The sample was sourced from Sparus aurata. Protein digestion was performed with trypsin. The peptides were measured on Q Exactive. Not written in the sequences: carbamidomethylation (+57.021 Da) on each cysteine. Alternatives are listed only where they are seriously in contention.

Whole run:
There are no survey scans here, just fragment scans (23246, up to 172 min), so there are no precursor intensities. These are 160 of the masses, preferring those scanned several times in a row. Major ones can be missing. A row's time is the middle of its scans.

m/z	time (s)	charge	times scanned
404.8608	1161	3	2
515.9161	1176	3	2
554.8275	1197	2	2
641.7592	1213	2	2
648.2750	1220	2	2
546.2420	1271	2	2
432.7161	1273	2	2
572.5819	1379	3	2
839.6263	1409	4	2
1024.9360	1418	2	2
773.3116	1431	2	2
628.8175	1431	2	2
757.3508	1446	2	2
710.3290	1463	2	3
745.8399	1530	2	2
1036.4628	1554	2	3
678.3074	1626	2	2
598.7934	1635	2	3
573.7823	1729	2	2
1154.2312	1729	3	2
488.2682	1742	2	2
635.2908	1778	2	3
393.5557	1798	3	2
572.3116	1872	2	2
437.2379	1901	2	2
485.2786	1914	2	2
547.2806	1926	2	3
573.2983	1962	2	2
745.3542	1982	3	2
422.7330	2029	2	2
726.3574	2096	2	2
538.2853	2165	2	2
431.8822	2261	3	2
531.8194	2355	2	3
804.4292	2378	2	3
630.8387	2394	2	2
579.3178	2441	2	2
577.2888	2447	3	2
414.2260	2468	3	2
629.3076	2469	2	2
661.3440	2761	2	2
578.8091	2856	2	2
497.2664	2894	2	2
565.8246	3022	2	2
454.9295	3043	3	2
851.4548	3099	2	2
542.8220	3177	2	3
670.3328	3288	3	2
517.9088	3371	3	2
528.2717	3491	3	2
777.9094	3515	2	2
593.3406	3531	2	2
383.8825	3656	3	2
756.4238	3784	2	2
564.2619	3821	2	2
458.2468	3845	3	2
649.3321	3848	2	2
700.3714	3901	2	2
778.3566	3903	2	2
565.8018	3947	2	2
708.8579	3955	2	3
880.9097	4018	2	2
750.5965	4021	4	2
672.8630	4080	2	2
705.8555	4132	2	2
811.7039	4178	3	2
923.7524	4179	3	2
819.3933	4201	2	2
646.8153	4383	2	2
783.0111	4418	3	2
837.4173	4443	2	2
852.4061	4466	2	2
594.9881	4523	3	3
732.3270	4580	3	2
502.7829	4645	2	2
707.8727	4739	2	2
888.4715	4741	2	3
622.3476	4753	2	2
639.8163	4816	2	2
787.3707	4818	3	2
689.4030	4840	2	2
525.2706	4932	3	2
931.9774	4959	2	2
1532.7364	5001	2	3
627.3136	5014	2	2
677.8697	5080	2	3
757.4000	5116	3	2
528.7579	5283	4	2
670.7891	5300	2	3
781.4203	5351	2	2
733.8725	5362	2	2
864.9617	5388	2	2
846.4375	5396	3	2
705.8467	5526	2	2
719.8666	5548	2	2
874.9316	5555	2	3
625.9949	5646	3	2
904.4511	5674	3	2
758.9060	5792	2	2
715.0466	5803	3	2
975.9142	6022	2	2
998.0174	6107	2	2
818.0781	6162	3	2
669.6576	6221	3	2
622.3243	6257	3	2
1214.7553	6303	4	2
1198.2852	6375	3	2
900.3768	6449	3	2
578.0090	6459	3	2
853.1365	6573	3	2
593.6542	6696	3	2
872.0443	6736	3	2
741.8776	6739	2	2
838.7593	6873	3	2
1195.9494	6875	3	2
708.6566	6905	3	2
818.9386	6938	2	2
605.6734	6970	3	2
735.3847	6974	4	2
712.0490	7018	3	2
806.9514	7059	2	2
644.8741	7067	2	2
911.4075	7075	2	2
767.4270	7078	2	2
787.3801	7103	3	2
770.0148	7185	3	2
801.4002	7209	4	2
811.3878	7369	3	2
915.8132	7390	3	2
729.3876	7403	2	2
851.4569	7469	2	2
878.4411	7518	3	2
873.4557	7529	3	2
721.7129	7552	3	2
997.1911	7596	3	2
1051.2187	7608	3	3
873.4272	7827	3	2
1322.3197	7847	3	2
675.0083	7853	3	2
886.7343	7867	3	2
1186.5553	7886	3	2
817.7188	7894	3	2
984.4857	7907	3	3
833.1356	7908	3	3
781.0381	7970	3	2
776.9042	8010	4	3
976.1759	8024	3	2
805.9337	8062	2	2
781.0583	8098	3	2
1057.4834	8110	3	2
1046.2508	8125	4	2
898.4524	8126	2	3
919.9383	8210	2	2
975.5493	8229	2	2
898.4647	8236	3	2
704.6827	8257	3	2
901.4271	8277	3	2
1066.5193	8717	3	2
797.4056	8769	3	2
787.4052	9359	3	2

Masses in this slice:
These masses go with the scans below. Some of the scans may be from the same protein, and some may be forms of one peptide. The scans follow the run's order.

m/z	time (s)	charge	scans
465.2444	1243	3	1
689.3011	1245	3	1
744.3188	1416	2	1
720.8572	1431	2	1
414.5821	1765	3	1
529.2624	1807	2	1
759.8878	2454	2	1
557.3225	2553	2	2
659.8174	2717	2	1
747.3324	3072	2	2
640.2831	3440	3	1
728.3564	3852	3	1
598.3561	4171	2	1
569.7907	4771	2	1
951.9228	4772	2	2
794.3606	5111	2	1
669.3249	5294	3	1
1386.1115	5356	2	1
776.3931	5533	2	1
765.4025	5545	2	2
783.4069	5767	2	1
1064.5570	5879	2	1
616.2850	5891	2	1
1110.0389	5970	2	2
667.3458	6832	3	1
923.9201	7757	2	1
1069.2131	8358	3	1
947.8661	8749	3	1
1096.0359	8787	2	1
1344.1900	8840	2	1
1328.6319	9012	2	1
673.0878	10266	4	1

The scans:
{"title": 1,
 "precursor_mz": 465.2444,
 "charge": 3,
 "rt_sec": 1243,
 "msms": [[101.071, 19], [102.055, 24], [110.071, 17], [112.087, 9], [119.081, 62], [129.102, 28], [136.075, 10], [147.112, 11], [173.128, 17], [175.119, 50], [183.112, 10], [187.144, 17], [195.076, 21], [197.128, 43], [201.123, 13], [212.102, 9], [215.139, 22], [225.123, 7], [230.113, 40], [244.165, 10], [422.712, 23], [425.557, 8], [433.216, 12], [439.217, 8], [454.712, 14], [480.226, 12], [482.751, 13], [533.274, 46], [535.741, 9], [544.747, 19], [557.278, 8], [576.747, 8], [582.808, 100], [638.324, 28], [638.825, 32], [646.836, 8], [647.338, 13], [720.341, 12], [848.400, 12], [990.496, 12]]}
Peptide: TQVTVQYRQDR
Probability: 0.99
From: S-adenosylmethionine synthase (MAT2A, A0A671UVG1)
Explained peaks:
imm. Q	101.071
imm. R-NH3	112.087
imm. Y	136.075
int. VT-CO	173.128
y1+	175.119
int. VT-H2O	183.112
int. VT	201.123
b2-H2O+	212.102
b2+	230.113
y6++	433.216
y7++	482.751
y8++	533.274
y4-NH3+	557.278
y9++	582.808
y10-NH3++	638.324
y10-NH3++ M+1	638.825
y10++	646.836
y10++ M+1	647.338
y5-NH3+	720.341
y6-NH3+	848.400

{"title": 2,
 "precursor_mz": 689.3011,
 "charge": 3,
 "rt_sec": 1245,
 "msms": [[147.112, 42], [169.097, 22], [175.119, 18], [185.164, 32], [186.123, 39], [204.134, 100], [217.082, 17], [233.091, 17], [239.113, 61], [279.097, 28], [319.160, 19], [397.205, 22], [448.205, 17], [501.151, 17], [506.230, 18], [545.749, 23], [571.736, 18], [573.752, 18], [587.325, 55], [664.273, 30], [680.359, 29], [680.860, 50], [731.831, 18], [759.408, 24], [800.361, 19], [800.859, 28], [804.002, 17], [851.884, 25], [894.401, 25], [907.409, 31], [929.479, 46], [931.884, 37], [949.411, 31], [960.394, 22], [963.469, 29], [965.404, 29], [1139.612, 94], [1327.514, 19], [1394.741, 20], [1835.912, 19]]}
Peptide: YDSTHGRYHGEVSEEDGK
Probability: 0.99
From: Glyceraldehyde-3-phosphate dehydrogenase (GAPDHS, A0A671WFH9)
Explained peaks:
y1+	147.112
y2-H2O+	186.123
y2+	204.134
b2+	279.097
y3+	319.160
y4+	448.205
y6+	664.273
y13++	731.831
y14++	800.361
y14++ M+1	800.859
y16++	894.401
b16++	931.884
y9+	949.411
b17++	960.394

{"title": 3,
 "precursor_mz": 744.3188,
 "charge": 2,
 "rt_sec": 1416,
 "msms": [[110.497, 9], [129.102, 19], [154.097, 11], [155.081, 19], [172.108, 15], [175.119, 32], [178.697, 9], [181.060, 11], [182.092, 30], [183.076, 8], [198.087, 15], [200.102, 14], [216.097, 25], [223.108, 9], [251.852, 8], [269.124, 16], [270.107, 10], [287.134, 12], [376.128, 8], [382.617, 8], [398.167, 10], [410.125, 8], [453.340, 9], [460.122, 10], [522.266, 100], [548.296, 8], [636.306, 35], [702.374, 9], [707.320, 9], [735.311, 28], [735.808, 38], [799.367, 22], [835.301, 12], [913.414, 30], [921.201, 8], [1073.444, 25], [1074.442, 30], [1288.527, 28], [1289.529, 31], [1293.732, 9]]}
Peptide: QASQCNYNPSYR
Probability: 0.99
From: Cathepsin S (CTSS, A0A671VI60)
Explained peaks:
a2+	172.108
y1+	175.119
b2-H2O+	182.092
b2-NH3+	183.076
int. SQ-H2O	198.087
b2+	200.102
int. SQ	216.097
b3-H2O+	269.124
b3-NH3+	270.107
b3+	287.134
int. SQC	376.128
b4-NH3+	398.167
y4+	522.266
y5+	636.306
precursor-H2O++	735.311
precursor-NH3++	735.808
y6+	799.367
b7-NH3+	835.301
y7+	913.414
y8+	1073.444
y8+ M+1	1074.442
y10+	1288.527
y10+ M+1	1289.529

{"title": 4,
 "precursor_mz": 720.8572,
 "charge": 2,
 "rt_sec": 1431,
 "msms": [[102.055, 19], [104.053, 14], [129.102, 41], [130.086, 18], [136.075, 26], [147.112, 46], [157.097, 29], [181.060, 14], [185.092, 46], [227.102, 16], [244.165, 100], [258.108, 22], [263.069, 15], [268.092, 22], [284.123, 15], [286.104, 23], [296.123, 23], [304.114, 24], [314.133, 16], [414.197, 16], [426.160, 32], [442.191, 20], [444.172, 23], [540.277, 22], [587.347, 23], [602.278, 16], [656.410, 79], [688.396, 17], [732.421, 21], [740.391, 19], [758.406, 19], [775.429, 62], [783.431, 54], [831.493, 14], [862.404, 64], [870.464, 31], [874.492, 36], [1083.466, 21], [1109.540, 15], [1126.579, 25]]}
Peptide: SPEGAQSPSQNIPK isolated at M+1
Probability: 0.90
From: Formin 1 (FMN1, A0A671XA55)
Explained peaks:
imm. E	102.055
y1-H2O+	129.102
y1-NH3+	130.086
y1+	147.112
a2+	157.097
b2+	185.092
y2+	244.165
int. EGA	258.108
int. PEG	284.123
b3-H2O+	296.123
b3+	314.133
a5+	414.197
b5+	442.191
int. PSQNI	540.277
y7+	783.431
y8+	870.464
b11+	1083.466
y11+	1126.579

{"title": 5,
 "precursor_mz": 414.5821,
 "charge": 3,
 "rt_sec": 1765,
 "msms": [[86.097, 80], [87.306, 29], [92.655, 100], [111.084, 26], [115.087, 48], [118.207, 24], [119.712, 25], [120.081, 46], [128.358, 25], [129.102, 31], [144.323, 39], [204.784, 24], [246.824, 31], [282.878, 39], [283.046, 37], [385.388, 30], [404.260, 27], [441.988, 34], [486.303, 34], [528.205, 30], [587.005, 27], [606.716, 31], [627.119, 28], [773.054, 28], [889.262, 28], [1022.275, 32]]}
Peptide: AAQIVNQLTRK
Probability: 0.60
Other contenders: anything else 0.40
From: Junction plakoglobin a (JUP, A0A671TTF4), if the peptide is right
Explained peaks:
imm. L/I	86.097
a2+	115.087
y1-H2O+	129.102
y3+	404.260
y8++	486.303

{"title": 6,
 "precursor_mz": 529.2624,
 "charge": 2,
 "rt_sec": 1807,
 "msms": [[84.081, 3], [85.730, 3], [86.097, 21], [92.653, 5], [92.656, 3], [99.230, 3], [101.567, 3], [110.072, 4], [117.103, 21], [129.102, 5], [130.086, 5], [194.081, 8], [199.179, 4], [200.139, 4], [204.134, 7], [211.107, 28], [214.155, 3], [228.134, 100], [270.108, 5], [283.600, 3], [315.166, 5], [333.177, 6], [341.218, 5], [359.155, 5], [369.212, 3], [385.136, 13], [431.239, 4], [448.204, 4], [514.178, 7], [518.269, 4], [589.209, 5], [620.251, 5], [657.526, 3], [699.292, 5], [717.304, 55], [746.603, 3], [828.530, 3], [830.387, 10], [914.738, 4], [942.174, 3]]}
Peptide: VQIPGDDEGK
Probability: 0.99
From: Ig-like domain-containing protein (LOC115579705, A0A671WZ22)
Explained peaks:
imm. K-NH3	84.081
imm. L/I	86.097
y1-H2O+	129.102
y1-NH3+	130.086
a2+	200.139
y2+	204.134
b2-NH3+	211.107
b2+	228.134
int. PGD	270.108
y3-H2O+	315.166
y3+	333.177
b3+	341.218
y7++	359.155
int. PGDD	385.136
y4+	448.204
int. PGDDE	514.178
y6+	620.251
y7-H2O+	699.292
y7+	717.304
y8+	830.387

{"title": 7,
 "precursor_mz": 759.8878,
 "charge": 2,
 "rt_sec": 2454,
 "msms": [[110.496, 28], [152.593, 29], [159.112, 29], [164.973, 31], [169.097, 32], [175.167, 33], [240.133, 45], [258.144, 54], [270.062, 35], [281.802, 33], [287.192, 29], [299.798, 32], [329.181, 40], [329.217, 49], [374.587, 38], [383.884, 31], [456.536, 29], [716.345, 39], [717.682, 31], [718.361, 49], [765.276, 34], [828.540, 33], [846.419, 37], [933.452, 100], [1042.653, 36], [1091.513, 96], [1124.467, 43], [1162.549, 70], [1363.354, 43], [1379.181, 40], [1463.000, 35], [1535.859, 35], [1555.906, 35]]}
Peptide: VTGVASASQGNLMQR
Probability: 0.90
From: Plakophilin 3a (PKP3, A0A671U4I6)
Explained peaks:
b3-H2O+	240.133
b3+	258.144
int. TGVA	329.181
y6+	718.361
y7+	846.419
y8+	933.452
y10+	1091.513
y11+	1162.549

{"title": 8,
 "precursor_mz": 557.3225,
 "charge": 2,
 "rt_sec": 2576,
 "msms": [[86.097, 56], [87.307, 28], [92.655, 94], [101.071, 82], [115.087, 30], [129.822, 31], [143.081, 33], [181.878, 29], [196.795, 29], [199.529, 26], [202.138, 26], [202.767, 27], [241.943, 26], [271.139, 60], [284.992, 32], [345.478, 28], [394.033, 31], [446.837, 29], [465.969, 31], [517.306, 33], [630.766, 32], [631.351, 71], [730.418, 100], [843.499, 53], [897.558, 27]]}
Peptide: AAQIVNQLTR
Probability: 0.99
From: Junction plakoglobin a (JUP, A0A671TTF4)
Explained peaks:
imm. L/I	86.097
imm. Q	101.071
a2+	115.087
b2+	143.081
b3+	271.139
y4+	517.306
y5+	631.351
y6+	730.418
y7+	843.499

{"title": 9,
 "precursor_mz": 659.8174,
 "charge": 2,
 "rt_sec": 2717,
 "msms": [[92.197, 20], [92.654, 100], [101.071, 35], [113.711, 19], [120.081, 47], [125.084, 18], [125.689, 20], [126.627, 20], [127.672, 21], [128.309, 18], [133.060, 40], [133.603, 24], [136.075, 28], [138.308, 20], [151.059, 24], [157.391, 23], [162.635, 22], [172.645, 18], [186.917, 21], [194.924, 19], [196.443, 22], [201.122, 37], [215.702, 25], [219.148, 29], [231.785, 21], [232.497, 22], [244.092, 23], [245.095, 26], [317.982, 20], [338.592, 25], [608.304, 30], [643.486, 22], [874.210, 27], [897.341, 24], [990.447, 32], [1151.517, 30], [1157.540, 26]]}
Peptide: LSQPPEGQVYSN
Probability: 0.90
From: Ubiquitin-conjugating enzyme E2 variant 1 (A0A671TQ49)
Explained peaks:
imm. Q	101.071
y1+	133.060
imm. Y	136.075
b2+	201.122
y9+	990.447

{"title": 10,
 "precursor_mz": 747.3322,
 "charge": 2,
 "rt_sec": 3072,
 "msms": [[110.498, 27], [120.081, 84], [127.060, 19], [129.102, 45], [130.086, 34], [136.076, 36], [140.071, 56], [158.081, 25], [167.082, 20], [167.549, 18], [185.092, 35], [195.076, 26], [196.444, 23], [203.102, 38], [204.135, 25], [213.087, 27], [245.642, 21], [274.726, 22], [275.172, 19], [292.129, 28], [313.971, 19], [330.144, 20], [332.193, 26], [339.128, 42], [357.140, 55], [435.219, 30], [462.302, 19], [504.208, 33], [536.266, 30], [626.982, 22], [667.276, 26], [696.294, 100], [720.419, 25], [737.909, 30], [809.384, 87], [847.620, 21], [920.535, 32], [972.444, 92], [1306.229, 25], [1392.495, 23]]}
Peptide: ETSGFYICTSSNK
Probability: 0.90
From: Ig-like domain-containing protein (LOC115579705, A0A671WZ22)
Explained peaks:
imm. F	120.081
y1-H2O+	129.102
y1-NH3+	130.086
imm. Y	136.076
a2+	203.102
b2-H2O+	213.087
int. SGF	292.129
b4-H2O+	357.140
y4+	435.219
b5-H2O+	504.208
y5+	536.266
b6-H2O+	667.276
y6+	696.294
y7+	809.384
y8+	972.444

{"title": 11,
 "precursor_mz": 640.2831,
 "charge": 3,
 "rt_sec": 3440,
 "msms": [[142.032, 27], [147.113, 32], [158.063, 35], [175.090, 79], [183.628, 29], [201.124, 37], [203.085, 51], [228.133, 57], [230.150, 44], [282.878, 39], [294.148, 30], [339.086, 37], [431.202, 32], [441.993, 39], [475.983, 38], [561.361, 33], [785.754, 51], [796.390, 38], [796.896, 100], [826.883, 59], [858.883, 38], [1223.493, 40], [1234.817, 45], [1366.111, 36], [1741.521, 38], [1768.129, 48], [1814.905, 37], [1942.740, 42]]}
Peptide: MAEQAERYEDMASLM[+15.9949]K
Probability: 0.85
Other contenders: anything else 0.15
From: 14-3-3 domain-containing protein (ywhaz, A0A671TNW1)
Explained peaks:
y1+	147.113
a2+	175.090
b2+	203.085
y2-CH4SO+	230.150
y2+	294.148
y14-CH4SO++	826.883
y14++	858.883
b10+	1223.493

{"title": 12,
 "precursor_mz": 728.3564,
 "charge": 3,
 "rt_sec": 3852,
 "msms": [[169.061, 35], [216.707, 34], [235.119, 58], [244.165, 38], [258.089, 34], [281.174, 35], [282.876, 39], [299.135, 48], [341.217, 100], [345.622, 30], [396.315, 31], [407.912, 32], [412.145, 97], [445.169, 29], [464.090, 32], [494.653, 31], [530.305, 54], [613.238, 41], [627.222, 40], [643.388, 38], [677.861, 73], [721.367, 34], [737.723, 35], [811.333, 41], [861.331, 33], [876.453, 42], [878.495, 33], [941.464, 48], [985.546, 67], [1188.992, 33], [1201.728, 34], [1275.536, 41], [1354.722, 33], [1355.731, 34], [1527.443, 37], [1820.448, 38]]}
Peptide: QGQDAMPTPNSAMSALNKPPK
Probability: 0.60
Other contenders: anything else 0.40
From: Microtubule-associated protein RP/EB family member 1 (MAPRE1, A0A671Z0T7), if the peptide is right
Explained peaks:
b2-NH3+	169.061
y2+	244.165
int. PNS	299.135
y3+	341.217
b4-NH3+	412.145
b6-H2O+	613.238
y13++	677.861
b8-H2O+	811.333
y9+	985.546
y13+	1354.722
y13+ M+1	1355.731

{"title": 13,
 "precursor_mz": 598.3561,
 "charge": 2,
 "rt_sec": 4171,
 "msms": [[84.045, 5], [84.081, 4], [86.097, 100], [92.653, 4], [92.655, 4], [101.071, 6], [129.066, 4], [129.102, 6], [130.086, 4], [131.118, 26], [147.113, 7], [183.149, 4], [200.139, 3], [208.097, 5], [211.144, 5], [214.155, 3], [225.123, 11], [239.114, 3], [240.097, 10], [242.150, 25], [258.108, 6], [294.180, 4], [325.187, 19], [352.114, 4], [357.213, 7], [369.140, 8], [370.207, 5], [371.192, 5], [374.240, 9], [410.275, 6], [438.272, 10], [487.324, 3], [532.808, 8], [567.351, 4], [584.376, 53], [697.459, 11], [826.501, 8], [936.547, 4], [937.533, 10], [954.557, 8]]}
Peptide: IQQELPINIK
Probability: 0.99
From: Cytosolic non-specific dipeptidase (CNDP2, A0A671W6L7)
Explained peaks:
imm. E-H2O	84.045
imm. K-NH3	84.081
imm. L/I	86.097
imm. Q	101.071
y1-H2O+	129.102
y1-NH3+	130.086
y1+	147.113
int. LP-CO	183.149
int. LP	211.144
a2+	214.155
b2-NH3+	225.123
int. QE-H2O	240.097
b2+	242.150
int. QE	258.108
int. PIN	325.187
y3-NH3+	357.213
b3+	370.207
int. QEL	371.192
y3+	374.240
int. LPIN	438.272
y4+	487.324
y9-H2O++	532.808
y5-NH3+	567.351
y5+	584.376
y6+	697.459
y7+	826.501
y8-H2O+	936.547
y8-NH3+	937.533
y8+	954.557

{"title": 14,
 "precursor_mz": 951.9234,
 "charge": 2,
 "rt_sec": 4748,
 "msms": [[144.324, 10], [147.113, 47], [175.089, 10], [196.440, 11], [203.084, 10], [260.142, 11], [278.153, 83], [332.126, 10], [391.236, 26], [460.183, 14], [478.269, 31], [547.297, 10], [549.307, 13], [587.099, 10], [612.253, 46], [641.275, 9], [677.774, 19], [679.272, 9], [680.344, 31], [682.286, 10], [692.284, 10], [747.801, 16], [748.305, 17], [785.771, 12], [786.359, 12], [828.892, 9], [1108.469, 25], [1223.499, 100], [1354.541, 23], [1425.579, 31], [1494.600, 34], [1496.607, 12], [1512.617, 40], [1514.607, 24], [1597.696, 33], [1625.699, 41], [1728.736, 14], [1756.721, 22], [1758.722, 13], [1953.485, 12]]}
Relative to scan 11, this peptide measures about 16.00 Da lighter. The peaks in common include scan 11's b2+, b10+ and y1+. Shifted by that mass: that scan's y2+ to 278.153.
Peptide: MAEQAERYEDMASLMK
Probability: 0.99
From: 14-3-3 domain-containing protein (ywhaz, A0A671TNW1)
Explained peaks:
y1+	147.113
a2+	175.089
b2+	203.084
y2-H2O+	260.142
y2+	278.153
b3+	332.126
y3+	391.236
b4+	460.183
y4+	478.269
y5+	549.307
b10++	612.253
b11++	677.774
y6+	680.344
b13-H2O++	747.801
b13-NH3++	748.305
y13++	786.359
b9+	1108.469
b10+	1223.499
b11+	1354.541
b12+	1425.579
b13-H2O+	1494.600
b13+	1512.617
a14+	1597.696
b14+	1625.699
a15+	1728.736
b15+	1756.721

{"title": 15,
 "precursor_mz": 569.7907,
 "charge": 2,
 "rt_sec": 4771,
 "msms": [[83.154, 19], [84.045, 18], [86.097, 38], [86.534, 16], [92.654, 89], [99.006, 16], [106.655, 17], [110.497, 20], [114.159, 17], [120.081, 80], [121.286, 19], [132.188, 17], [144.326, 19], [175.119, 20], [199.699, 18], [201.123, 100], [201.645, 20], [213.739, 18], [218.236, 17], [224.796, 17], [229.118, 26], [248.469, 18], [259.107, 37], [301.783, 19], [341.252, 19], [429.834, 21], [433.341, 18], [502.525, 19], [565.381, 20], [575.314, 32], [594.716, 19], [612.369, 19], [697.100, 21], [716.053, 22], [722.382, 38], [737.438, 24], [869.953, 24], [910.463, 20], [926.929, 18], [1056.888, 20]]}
Peptide: DLSTFTEVAR
Probability: 0.90
From: Plakophilin 3a (PKP3, A0A671U4I6)
Explained peaks:
imm. E-H2O	84.045
imm. L/I	86.097
imm. F	120.081
y1+	175.119
a2+	201.123
b2+	229.118
y5+	575.314
y6+	722.382
y8+	910.463

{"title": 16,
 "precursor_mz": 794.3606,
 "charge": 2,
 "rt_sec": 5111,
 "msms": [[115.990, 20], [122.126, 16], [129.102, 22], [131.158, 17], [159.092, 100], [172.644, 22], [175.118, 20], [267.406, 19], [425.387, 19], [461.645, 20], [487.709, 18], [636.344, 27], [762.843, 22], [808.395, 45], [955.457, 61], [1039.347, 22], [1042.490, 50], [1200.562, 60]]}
Peptide: NSWGTSFGDQGYIR
Probability: 0.90
From: Cathepsin S (CTSS, A0A671VI60)
Explained peaks:
imm. W	159.092
y1+	175.118
y5+	636.344
y7+	808.395
y8+	955.457
y9+	1042.490
y11+	1200.562

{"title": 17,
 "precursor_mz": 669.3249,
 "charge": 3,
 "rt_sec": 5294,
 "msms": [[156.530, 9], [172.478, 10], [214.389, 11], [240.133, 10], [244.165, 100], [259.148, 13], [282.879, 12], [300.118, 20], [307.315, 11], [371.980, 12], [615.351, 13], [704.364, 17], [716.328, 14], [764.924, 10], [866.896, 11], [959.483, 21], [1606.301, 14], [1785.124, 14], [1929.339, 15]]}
Peptide: EKLPFPSDDAMALMTDPK
Probability: 0.60
Other contenders: anything else 0.40
From: Uncharacterized protein (A0ACD6B6X9), if the peptide is right
Explained peaks:
b2-H2O+	240.133
y2+	244.165
int. PSD	300.118
b5+	615.351
y6+	704.364
y9-H2O+	959.483

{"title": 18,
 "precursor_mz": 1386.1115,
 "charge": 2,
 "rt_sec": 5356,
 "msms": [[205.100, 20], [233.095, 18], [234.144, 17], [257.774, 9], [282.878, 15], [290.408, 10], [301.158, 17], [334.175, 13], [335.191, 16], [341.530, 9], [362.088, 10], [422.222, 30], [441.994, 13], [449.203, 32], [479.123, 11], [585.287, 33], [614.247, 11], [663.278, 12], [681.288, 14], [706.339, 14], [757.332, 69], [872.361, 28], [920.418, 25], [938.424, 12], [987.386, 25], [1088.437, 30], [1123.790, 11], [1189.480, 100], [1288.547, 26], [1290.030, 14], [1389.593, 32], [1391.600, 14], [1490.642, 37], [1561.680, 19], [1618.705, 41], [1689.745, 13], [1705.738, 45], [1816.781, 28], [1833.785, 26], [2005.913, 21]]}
Peptide: TMYGLDSGIQSGATTVTTDDGDYSTSK
Probability: 0.99
From: Junction plakoglobin a (JUP, A0A671TTF4)
Explained peaks:
a2+	205.100
b2+	233.095
y2+	234.144
int. YGL	334.175
y3+	335.191
y4+	422.222
int. YGLD	449.203
y5+	585.287
b6-H2O+	663.278
b6+	681.288
y7+	757.332
y8+	872.361
b9-H2O+	920.418
b9+	938.424
y9+	987.386
y10+	1088.437
y11+	1189.480
y12+	1288.547
y13+	1389.593
y14+	1490.642
y15+	1561.680
y16+	1618.705
y17+	1705.738
y18+	1833.785

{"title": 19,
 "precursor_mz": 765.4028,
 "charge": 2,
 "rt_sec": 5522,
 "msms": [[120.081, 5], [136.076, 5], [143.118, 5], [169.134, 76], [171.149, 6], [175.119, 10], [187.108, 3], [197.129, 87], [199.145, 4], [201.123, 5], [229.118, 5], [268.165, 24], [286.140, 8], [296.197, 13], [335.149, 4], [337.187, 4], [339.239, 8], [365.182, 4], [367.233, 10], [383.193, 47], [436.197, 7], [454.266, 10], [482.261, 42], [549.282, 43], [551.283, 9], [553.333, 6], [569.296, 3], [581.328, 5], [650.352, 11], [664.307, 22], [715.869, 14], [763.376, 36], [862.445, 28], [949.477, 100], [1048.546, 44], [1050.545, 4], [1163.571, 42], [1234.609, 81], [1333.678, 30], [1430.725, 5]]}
Peptide: VPVADVSVVDLTCR
Probability: 0.99
From: Glyceraldehyde-3-phosphate dehydrogenase (GAPDHS, A0A671WFH9)
Explained peaks:
a2+	169.134
int. VV-CO	171.149
y1+	175.119
int. VS	187.108
b2+	197.129
int. VV	199.145
int. DL-CO	201.123
int. DL	229.118
int. PVA	268.165
int. VAD	286.140
b3+	296.197
y2+	335.149
a4+	339.239
b4+	367.233
int. PVAD	383.193
y3+	436.197
a5+	454.266
b5+	482.261
y4+	549.282
a6+	553.333
int. PVADVS	569.296
b6+	581.328
b7-H2O+	650.352
y5+	664.307
y13++	715.869
y6+	763.376
y7+	862.445
y8+	949.477
y9+	1048.546
y10+	1163.571
y11+	1234.609
y12+	1333.678
y13+	1430.725

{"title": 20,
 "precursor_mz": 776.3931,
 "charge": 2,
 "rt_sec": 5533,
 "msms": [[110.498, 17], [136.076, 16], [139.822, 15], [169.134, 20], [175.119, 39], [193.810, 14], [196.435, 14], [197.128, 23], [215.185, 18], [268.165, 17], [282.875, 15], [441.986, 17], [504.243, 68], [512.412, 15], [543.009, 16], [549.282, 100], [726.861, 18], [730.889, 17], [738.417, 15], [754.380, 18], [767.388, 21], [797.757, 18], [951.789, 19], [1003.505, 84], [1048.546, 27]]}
Peptide: VPVADVSVVDLTCR and a sodium ion in place of a proton (+21.982 Da), position not fixed by the fragments
Probability: 0.40
Other contenders: anything else 0.60
From: Glyceraldehyde-3-phosphate dehydrogenase (GAPDHS, A0A671WFH9), if the peptide is right
Explained peaks:
a2+	169.134
y1+	175.119
b2+	197.128
int. PVA	268.165
b5+	504.243
y4+	549.282
y13++	726.861
precursor-H2O++	767.388
b10+	1003.505
y9+	1048.546

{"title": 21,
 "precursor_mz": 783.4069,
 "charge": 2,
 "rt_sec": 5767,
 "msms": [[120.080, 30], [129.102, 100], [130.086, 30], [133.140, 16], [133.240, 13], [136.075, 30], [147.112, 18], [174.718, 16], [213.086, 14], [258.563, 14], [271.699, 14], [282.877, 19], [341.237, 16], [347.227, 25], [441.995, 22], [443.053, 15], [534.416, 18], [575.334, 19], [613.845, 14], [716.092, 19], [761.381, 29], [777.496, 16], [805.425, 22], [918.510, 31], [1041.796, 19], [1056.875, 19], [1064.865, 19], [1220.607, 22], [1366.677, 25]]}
Peptide: KAFDDAITELDSIK
Probability: 0.90
From: 14-3-3 domain-containing protein (ywhaz, A0A671TNW1)
Explained peaks:
imm. F	120.080
y1-H2O+	129.102
y1-NH3+	130.086
y1+	147.112
y3+	347.227
y5+	575.334
b7+	761.381
y7+	805.425
y8+	918.510
y12+	1366.677

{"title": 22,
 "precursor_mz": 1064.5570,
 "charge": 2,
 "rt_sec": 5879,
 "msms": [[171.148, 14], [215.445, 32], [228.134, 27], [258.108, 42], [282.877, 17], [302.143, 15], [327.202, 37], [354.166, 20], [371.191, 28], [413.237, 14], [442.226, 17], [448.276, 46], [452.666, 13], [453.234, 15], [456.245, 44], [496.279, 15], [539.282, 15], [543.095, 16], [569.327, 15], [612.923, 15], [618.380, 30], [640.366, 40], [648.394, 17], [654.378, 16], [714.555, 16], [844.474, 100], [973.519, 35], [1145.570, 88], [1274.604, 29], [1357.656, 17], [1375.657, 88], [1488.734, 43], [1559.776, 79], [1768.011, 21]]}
Peptide: VVQELALTEGDEPEGITSIK
Probability: 0.99
From: Trichohyalin-like (LOC115580185, A0A671TIU8)
Explained peaks:
a2+	171.148
int. VQ	228.134
int. QE	258.108
b3+	327.202
int. QEL	371.191
int. QELA	442.226
y4+	448.276
b4+	456.245
b5+	569.327
y6+	618.380
b6+	640.366
y8+	844.474
y9+	973.519
y11+	1145.570
y12+	1274.604
y13-H2O+	1357.656
y13+	1375.657
y14+	1488.734
y15+	1559.776

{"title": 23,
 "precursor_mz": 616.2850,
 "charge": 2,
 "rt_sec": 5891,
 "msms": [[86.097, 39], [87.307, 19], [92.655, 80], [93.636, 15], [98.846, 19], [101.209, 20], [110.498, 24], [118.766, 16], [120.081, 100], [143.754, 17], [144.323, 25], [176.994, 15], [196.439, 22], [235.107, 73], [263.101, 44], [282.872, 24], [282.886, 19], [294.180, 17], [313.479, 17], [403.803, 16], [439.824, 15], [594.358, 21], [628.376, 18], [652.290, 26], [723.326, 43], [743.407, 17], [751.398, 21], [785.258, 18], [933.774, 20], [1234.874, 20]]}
Peptide: DFFVAGGEDFK
Probability: 0.90
From: Serine-threonine kinase receptor-associated protein (STRAP, A0A671V5K3)
Explained peaks:
imm. F	120.081
a2+	235.107
b2+	263.101
y2+	294.180
y6+	652.290
y7+	723.326

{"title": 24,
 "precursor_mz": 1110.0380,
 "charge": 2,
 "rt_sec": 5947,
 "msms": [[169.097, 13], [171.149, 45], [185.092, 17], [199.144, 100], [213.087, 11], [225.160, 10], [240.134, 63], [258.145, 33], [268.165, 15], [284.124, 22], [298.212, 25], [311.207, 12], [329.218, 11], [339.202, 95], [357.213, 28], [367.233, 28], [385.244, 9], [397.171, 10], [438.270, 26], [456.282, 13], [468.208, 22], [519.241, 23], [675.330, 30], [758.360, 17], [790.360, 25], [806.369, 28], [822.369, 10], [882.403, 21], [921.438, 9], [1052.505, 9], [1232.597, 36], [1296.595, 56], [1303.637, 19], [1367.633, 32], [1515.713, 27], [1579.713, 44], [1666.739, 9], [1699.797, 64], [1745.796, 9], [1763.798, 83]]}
Peptide: VVVSAPSPDAPM[+15.9949]FVMGVNEEK
Probability: 0.65
Other contenders: VVVSAPSPDAPMFVM[+15.9949]GVNEEK 0.35
From: Glyceraldehyde-3-phosphate dehydrogenase (GAPDHS, A0A671WFH9)
Explained peaks for the leading candidate:
int. AP	169.097
a2+	171.149
int. PS	185.092
b2+	199.144
int. PD	213.087
y2-H2O+	258.145
int. PDA	284.124
b3+	298.212
int. VVSA	357.213
b4-H2O+	367.233
b4+	385.244
int. PSPD	397.171
b5-H2O+	438.270
b5+	456.282
int. PSPDA	468.208
y4+	519.241
y6+	675.330
y14-CH4SO++	758.360
y14++	790.360
y7+	806.369
y16++	882.403
y9+	1052.505
y11-CH4SO+	1232.597
y11+	1296.595
y12-CH4SO+	1303.637
y12+	1367.633
y14-CH4SO+	1515.713
y14+	1579.713
y15+	1666.739
y16-CH4SO+	1699.797
y16-H2O+	1745.796
y16+	1763.798

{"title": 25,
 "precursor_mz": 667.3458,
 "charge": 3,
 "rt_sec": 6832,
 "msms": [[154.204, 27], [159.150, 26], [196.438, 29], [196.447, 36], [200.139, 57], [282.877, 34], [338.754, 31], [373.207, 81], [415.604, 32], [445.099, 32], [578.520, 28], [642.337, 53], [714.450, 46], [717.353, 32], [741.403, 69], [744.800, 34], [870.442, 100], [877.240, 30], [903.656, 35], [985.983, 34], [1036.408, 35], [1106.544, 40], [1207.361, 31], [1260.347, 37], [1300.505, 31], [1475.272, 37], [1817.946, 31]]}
Peptide: RLADWVEVQSVSAWPEK
Probability: 0.90
From: Cytosolic non-specific dipeptidase (CNDP2, A0A671W6L7)
Explained peaks:
y3+	373.207
b5+	642.337
y6+	717.353
b6+	741.403
b7+	870.442

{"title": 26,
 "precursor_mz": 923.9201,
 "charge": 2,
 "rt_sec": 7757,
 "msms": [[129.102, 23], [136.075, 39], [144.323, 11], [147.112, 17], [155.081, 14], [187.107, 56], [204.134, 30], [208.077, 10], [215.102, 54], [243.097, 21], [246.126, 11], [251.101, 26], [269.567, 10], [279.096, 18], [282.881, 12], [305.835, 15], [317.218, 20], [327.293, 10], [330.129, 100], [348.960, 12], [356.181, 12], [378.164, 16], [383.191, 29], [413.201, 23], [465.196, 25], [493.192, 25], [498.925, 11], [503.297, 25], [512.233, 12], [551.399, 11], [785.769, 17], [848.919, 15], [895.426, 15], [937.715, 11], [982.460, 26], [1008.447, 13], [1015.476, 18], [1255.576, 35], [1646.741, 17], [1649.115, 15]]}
Peptide: DVDYVCISDNYWLGK
Probability: 0.99
From: Cytosolic non-specific dipeptidase (CNDP2, A0A671W6L7)
Explained peaks:
y1-H2O+	129.102
imm. Y	136.075
y1+	147.112
a2+	187.107
y2+	204.134
b2+	215.102
int. DY-CO	251.101
int. DY	279.096
y3+	317.218
b3+	330.129
int. VDY	378.164
a4+	465.196
b4+	493.192
y4+	503.297
y7+	895.426
y8+	982.460
y10+	1255.576

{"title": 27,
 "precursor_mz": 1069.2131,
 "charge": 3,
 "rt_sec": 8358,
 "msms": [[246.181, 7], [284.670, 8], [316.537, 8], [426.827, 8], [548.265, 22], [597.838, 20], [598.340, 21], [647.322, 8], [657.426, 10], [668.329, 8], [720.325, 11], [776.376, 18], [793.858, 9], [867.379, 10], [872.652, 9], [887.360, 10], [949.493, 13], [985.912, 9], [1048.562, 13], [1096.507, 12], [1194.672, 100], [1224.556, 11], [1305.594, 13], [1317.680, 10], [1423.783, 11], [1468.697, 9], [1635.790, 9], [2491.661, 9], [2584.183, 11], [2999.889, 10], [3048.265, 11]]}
Peptide: GLHSTNQDELLDDFVVVEPPVEDQGIIVK
Probability: 0.60
Other contenders: anything else 0.40
From: Rho guanine nucleotide exchange factor (GEF) 16 (ARHGEF16, A0A671TJD4), if the peptide is right
Explained peaks:
y2+	246.181
y11++	597.838
y11++ M+1	598.340
y6+	657.426
y11+	1194.672
b12-H2O+	1305.594

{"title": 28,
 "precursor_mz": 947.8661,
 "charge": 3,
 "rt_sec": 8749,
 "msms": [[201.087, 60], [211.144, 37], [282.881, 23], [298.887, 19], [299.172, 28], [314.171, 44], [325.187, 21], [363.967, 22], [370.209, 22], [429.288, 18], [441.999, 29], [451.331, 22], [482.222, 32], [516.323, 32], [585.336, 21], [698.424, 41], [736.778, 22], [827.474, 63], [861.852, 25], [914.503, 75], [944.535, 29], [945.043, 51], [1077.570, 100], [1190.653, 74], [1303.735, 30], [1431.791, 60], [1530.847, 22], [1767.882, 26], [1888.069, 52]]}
Peptide: AEIANLQTIPLFVQLLYSPVDNVKR
Probability: 0.90
From: Junction plakoglobin a (JUP, A0A671TTF4)
Explained peaks:
b2+	201.087
int. IP	211.144
int. IAN	299.172
b3+	314.171
b5-NH3+	482.222
y4+	516.323
int. PLFVQ	585.336
int. PLFVQL	698.424
y7+	827.474
y8+	914.503
y16++	944.535
y16++ M+1	945.043
y9+	1077.570
y10+	1190.653
y11+	1303.735
y12+	1431.791
y13+	1530.847
y16+	1888.069

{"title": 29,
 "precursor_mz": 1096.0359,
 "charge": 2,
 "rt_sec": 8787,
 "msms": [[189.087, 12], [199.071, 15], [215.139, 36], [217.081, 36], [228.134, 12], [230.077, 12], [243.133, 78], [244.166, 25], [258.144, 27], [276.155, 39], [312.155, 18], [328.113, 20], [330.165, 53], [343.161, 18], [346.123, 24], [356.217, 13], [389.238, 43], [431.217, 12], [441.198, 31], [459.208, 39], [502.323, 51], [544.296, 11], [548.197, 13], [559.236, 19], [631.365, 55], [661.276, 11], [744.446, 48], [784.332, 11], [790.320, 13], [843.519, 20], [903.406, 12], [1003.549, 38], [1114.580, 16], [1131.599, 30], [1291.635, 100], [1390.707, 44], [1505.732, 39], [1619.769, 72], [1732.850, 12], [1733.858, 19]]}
Peptide: IESELNDVCQCVLELLEK
Probability: 0.99
From: 14-3-3 domain-containing protein (ywhaz, A0A671TNW1)
Explained peaks:
int. ES-CO	189.087
int. ES-H2O	199.071
a2+	215.139
int. ES	217.081
int. LN	228.134
int. ND	230.077
b2+	243.133
y2-H2O+	258.144
y2+	276.155
b3-H2O+	312.155
int. ESE-H2O	328.113
b3+	330.165
int. LND	343.161
int. ESE	346.123
int. LEL	356.217
y3+	389.238
b4-H2O+	441.198
b4+	459.208
y4+	502.323
int. VCQC	548.197
y5+	631.365
y6+	744.446
b7-NH3+	784.332
y7+	843.519
y8+	1003.549
y9-NH3+	1114.580
y9+	1131.599
y10+	1291.635
y11+	1390.707
y12+	1505.732
y13+	1619.769
y14+	1732.850
y14+ M+1	1733.858

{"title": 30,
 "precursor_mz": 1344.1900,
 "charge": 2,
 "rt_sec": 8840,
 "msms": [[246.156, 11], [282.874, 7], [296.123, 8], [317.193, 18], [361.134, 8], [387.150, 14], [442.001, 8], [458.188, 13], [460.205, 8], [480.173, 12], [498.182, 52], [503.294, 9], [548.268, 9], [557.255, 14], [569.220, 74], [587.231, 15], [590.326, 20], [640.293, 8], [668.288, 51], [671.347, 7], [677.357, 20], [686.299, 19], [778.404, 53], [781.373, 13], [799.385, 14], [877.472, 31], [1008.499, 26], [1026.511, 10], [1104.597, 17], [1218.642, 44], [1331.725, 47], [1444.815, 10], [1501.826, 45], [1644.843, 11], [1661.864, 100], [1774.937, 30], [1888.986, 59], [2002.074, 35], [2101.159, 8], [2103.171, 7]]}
Peptide: EPSSDAVINICGILNNLVTSSSVAAR
Probability: 0.99
From: Plakophilin 3a (PKP3, A0A671U4I6)
Explained peaks:
y2+	246.156
b3-H2O+	296.123
y3+	317.193
int. SSDA	361.134
int. PSSD	387.150
int. PSSDA	458.188
b5-H2O+	498.182
y5+	503.294
int. PSSDAV	557.255
b6-H2O+	569.220
b6+	587.231
y6+	590.326
b7-H2O+	668.288
y7+	677.357
b7+	686.299
y8+	778.404
b8-H2O+	781.373
b8+	799.385
y9+	877.472
b10-H2O+	1008.499
b10+	1026.511
y11+	1104.597
y12+	1218.642
y13+	1331.725
y14+	1444.815
y15+	1501.826
y16-NH3+	1644.843
y16+	1661.864
y17+	1774.937
y18+	1888.986
y19+	2002.074
y20+	2101.159

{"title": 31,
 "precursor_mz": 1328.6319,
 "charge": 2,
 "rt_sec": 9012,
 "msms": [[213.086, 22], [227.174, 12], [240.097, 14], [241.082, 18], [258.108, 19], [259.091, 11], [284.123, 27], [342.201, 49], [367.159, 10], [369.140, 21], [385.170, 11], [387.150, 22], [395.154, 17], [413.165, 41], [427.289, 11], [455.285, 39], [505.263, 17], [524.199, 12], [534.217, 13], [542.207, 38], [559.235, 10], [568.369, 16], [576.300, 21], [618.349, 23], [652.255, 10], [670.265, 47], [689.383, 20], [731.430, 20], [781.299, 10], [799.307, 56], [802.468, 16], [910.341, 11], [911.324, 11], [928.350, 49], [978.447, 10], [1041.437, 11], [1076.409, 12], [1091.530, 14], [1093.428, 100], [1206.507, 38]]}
Peptide: IIDILYATDEGFVIPDAEEQEEF
Probability: 0.90
From: Microtubule-associated protein RP/EB family member 1 (MAPRE1, A0A671Z0T7)
Explained peaks:
b2+	227.174
int. PDA	284.123
b3+	342.201
int. EEQ-H2O	369.140
int. EEQ	387.150
int. PDAE	413.165
a4+	427.289
b4+	455.285
int. DILY	505.263
y4-H2O+	534.217
int. PDAEE	542.207
b5+	568.369
int. PDAEEQ	670.265
b6+	731.430
b7+	802.468
y9-NH3+	1076.409
y9+	1093.428
y10+	1206.507

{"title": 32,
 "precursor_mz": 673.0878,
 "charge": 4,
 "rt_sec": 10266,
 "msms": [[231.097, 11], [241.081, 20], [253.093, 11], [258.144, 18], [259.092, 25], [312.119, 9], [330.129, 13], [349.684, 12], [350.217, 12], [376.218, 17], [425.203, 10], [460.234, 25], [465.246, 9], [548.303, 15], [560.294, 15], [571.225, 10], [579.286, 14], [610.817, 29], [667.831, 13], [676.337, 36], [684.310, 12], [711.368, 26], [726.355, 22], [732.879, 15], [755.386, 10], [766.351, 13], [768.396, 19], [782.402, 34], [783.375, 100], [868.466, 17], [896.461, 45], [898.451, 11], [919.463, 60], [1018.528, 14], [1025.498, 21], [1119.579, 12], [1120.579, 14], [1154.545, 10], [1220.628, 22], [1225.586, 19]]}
Peptide: VIHDNFGIEEALMTTVHAYTATQK
Probability: 0.99
From: Glyceraldehyde-3-phosphate dehydrogenase (GAPDHS, A0A671WFH9)
Explained peaks:
int. EE-CO	231.097
int. EE-H2O	241.081
int. HD	253.093
y2-NH3+	258.144
int. EE	259.092
int. EEA-H2O	312.119
int. EEA	330.129
b3+	350.217
y3+	376.218
y8++	460.234
b4+	465.246
y5+	548.303
y10++	560.294
b5+	579.286
y11++	610.817
y12++	676.337
y6+	711.368
b6+	726.355
y13++	732.879
a7+	755.386
b7-NH3+	766.351
y14++	768.396
y7+	782.402
b7+	783.375
a8+	868.466
b8+	896.461
y8+	919.463
y9+	1018.528
b9+	1025.498
y10+	1119.579
y10+ M+1	1120.579
b10+	1154.545
y11+	1220.628
b11+	1225.586

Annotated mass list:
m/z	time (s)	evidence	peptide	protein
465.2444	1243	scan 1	TQVTVQYRQDR	MAT2A
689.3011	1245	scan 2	YDSTHGRYHGEVSEEDGK	GAPDHS
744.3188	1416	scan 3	QASQCNYNPSYR	CTSS
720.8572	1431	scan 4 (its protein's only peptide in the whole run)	SPEGAQSPSQNIPK isolated at M+1	FMN1 (rests on one peptide)
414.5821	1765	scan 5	AAQIVNQLTRK (uncertain)	JUP, if the peptide is right
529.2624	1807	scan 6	VQIPGDDEGK	Ig-like domain-containing protein (A0A671WZ22)
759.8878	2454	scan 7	VTGVASASQGNLMQR	PKP3
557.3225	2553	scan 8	AAQIVNQLTR	JUP
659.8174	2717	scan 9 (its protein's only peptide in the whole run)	LSQPPEGQVYSN	Ubiquitin-conjugating enzyme E2 variant 1 (A0A671TQ49) (rests on one peptide)
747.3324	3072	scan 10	ETSGFYICTSSNK	Ig-like domain-containing protein (A0A671WZ22)
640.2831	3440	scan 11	MAEQAERYEDMASLM[+15.9949]K	ywhaz
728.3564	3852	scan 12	QGQDAMPTPNSAMSALNKPPK (uncertain)	MAPRE1, if the peptide is right
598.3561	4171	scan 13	IQQELPINIK	CNDP2
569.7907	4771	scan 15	DLSTFTEVAR	PKP3
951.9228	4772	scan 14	MAEQAERYEDMASLMK	ywhaz
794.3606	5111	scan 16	NSWGTSFGDQGYIR	CTSS
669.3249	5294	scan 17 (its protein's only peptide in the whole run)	EKLPFPSDDAMALMTDPK (uncertain)	Uncharacterized protein (A0ACD6B6X9), if the peptide is right (rests on one peptide)
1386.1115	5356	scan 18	TMYGLDSGIQSGATTVTTDDGDYSTSK	JUP
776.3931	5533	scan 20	VPVADVSVVDLTCR, carrying a sodium ion in place of a proton (+21.982 Da) at an undetermined site (only a guess)	GAPDHS, if the peptide is right
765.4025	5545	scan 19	VPVADVSVVDLTCR	GAPDHS
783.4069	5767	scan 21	KAFDDAITELDSIK	ywhaz
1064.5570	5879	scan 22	VVQELALTEGDEPEGITSIK	Trichohyalin-like (A0A671TIU8)
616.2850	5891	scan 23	DFFVAGGEDFK	STRAP
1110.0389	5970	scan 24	VVVSAPSPDAPM[+15.9949]FVMGVNEEK (site uncertain)	GAPDHS
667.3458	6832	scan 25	RLADWVEVQSVSAWPEK	CNDP2
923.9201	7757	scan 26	DVDYVCISDNYWLGK	CNDP2
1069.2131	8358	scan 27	GLHSTNQDELLDDFVVVEPPVEDQGIIVK (uncertain)	ARHGEF16, if the peptide is right
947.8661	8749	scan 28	AEIANLQTIPLFVQLLYSPVDNVKR	JUP
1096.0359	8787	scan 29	IESELNDVCQCVLELLEK	ywhaz
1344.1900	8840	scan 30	EPSSDAVINICGILNNLVTSSSVAAR	PKP3
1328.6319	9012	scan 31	IIDILYATDEGFVIPDAEEQEEF	MAPRE1
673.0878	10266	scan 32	VIHDNFGIEEALMTTVHAYTATQK	GAPDHS

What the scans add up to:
- Scans 2, 19, 24 and 32: 4 peptides of Glyceraldehyde-3-phosphate dehydrogenase (GAPDHS, A0A671WFH9). These scans cover residues 48-65, 118-138, 163-186 and 235-248 of its 335 residues. Scan 20 may belong here too.
- Scans 3 and 16: 2 peptides of Cathepsin S (CTSS, A0A671VI60). These scans cover residues 230-241 and 319-332 of its 352 residues.
- Scans 6 and 10: 2 peptides of Ig-like domain-containing protein (LOC115579705, A0A671WZ22). These scans cover residues 130-139 and 217-229 of its 425 residues.
- Scans 7, 15 and 30: 3 peptides of Plakophilin 3a (PKP3, A0A671U4I6). These scans cover residues 314-328, 632-641 and 759-784 of its 847 residues.
- Scans 8, 18 and 28: 3 peptides of Junction plakoglobin a (JUP, A0A671TTF4). These scans cover residues 21-47, 149-158 and 564-588 of its 724 residues. Scan 5 may belong here too.
- Scans 11, 14, 21 and 29: 3 peptides of 14-3-3 domain-containing protein (ywhaz, A0A671TNW1). These scans cover residues 13-28, 87-104 and 195-208 of its 247 residues.
- Scans 13, 25 and 26: 3 peptides of Cytosolic non-specific dipeptidase (CNDP2, A0A671W6L7). These scans cover residues 21-37, 150-159 and 187-201 of its 474 residues.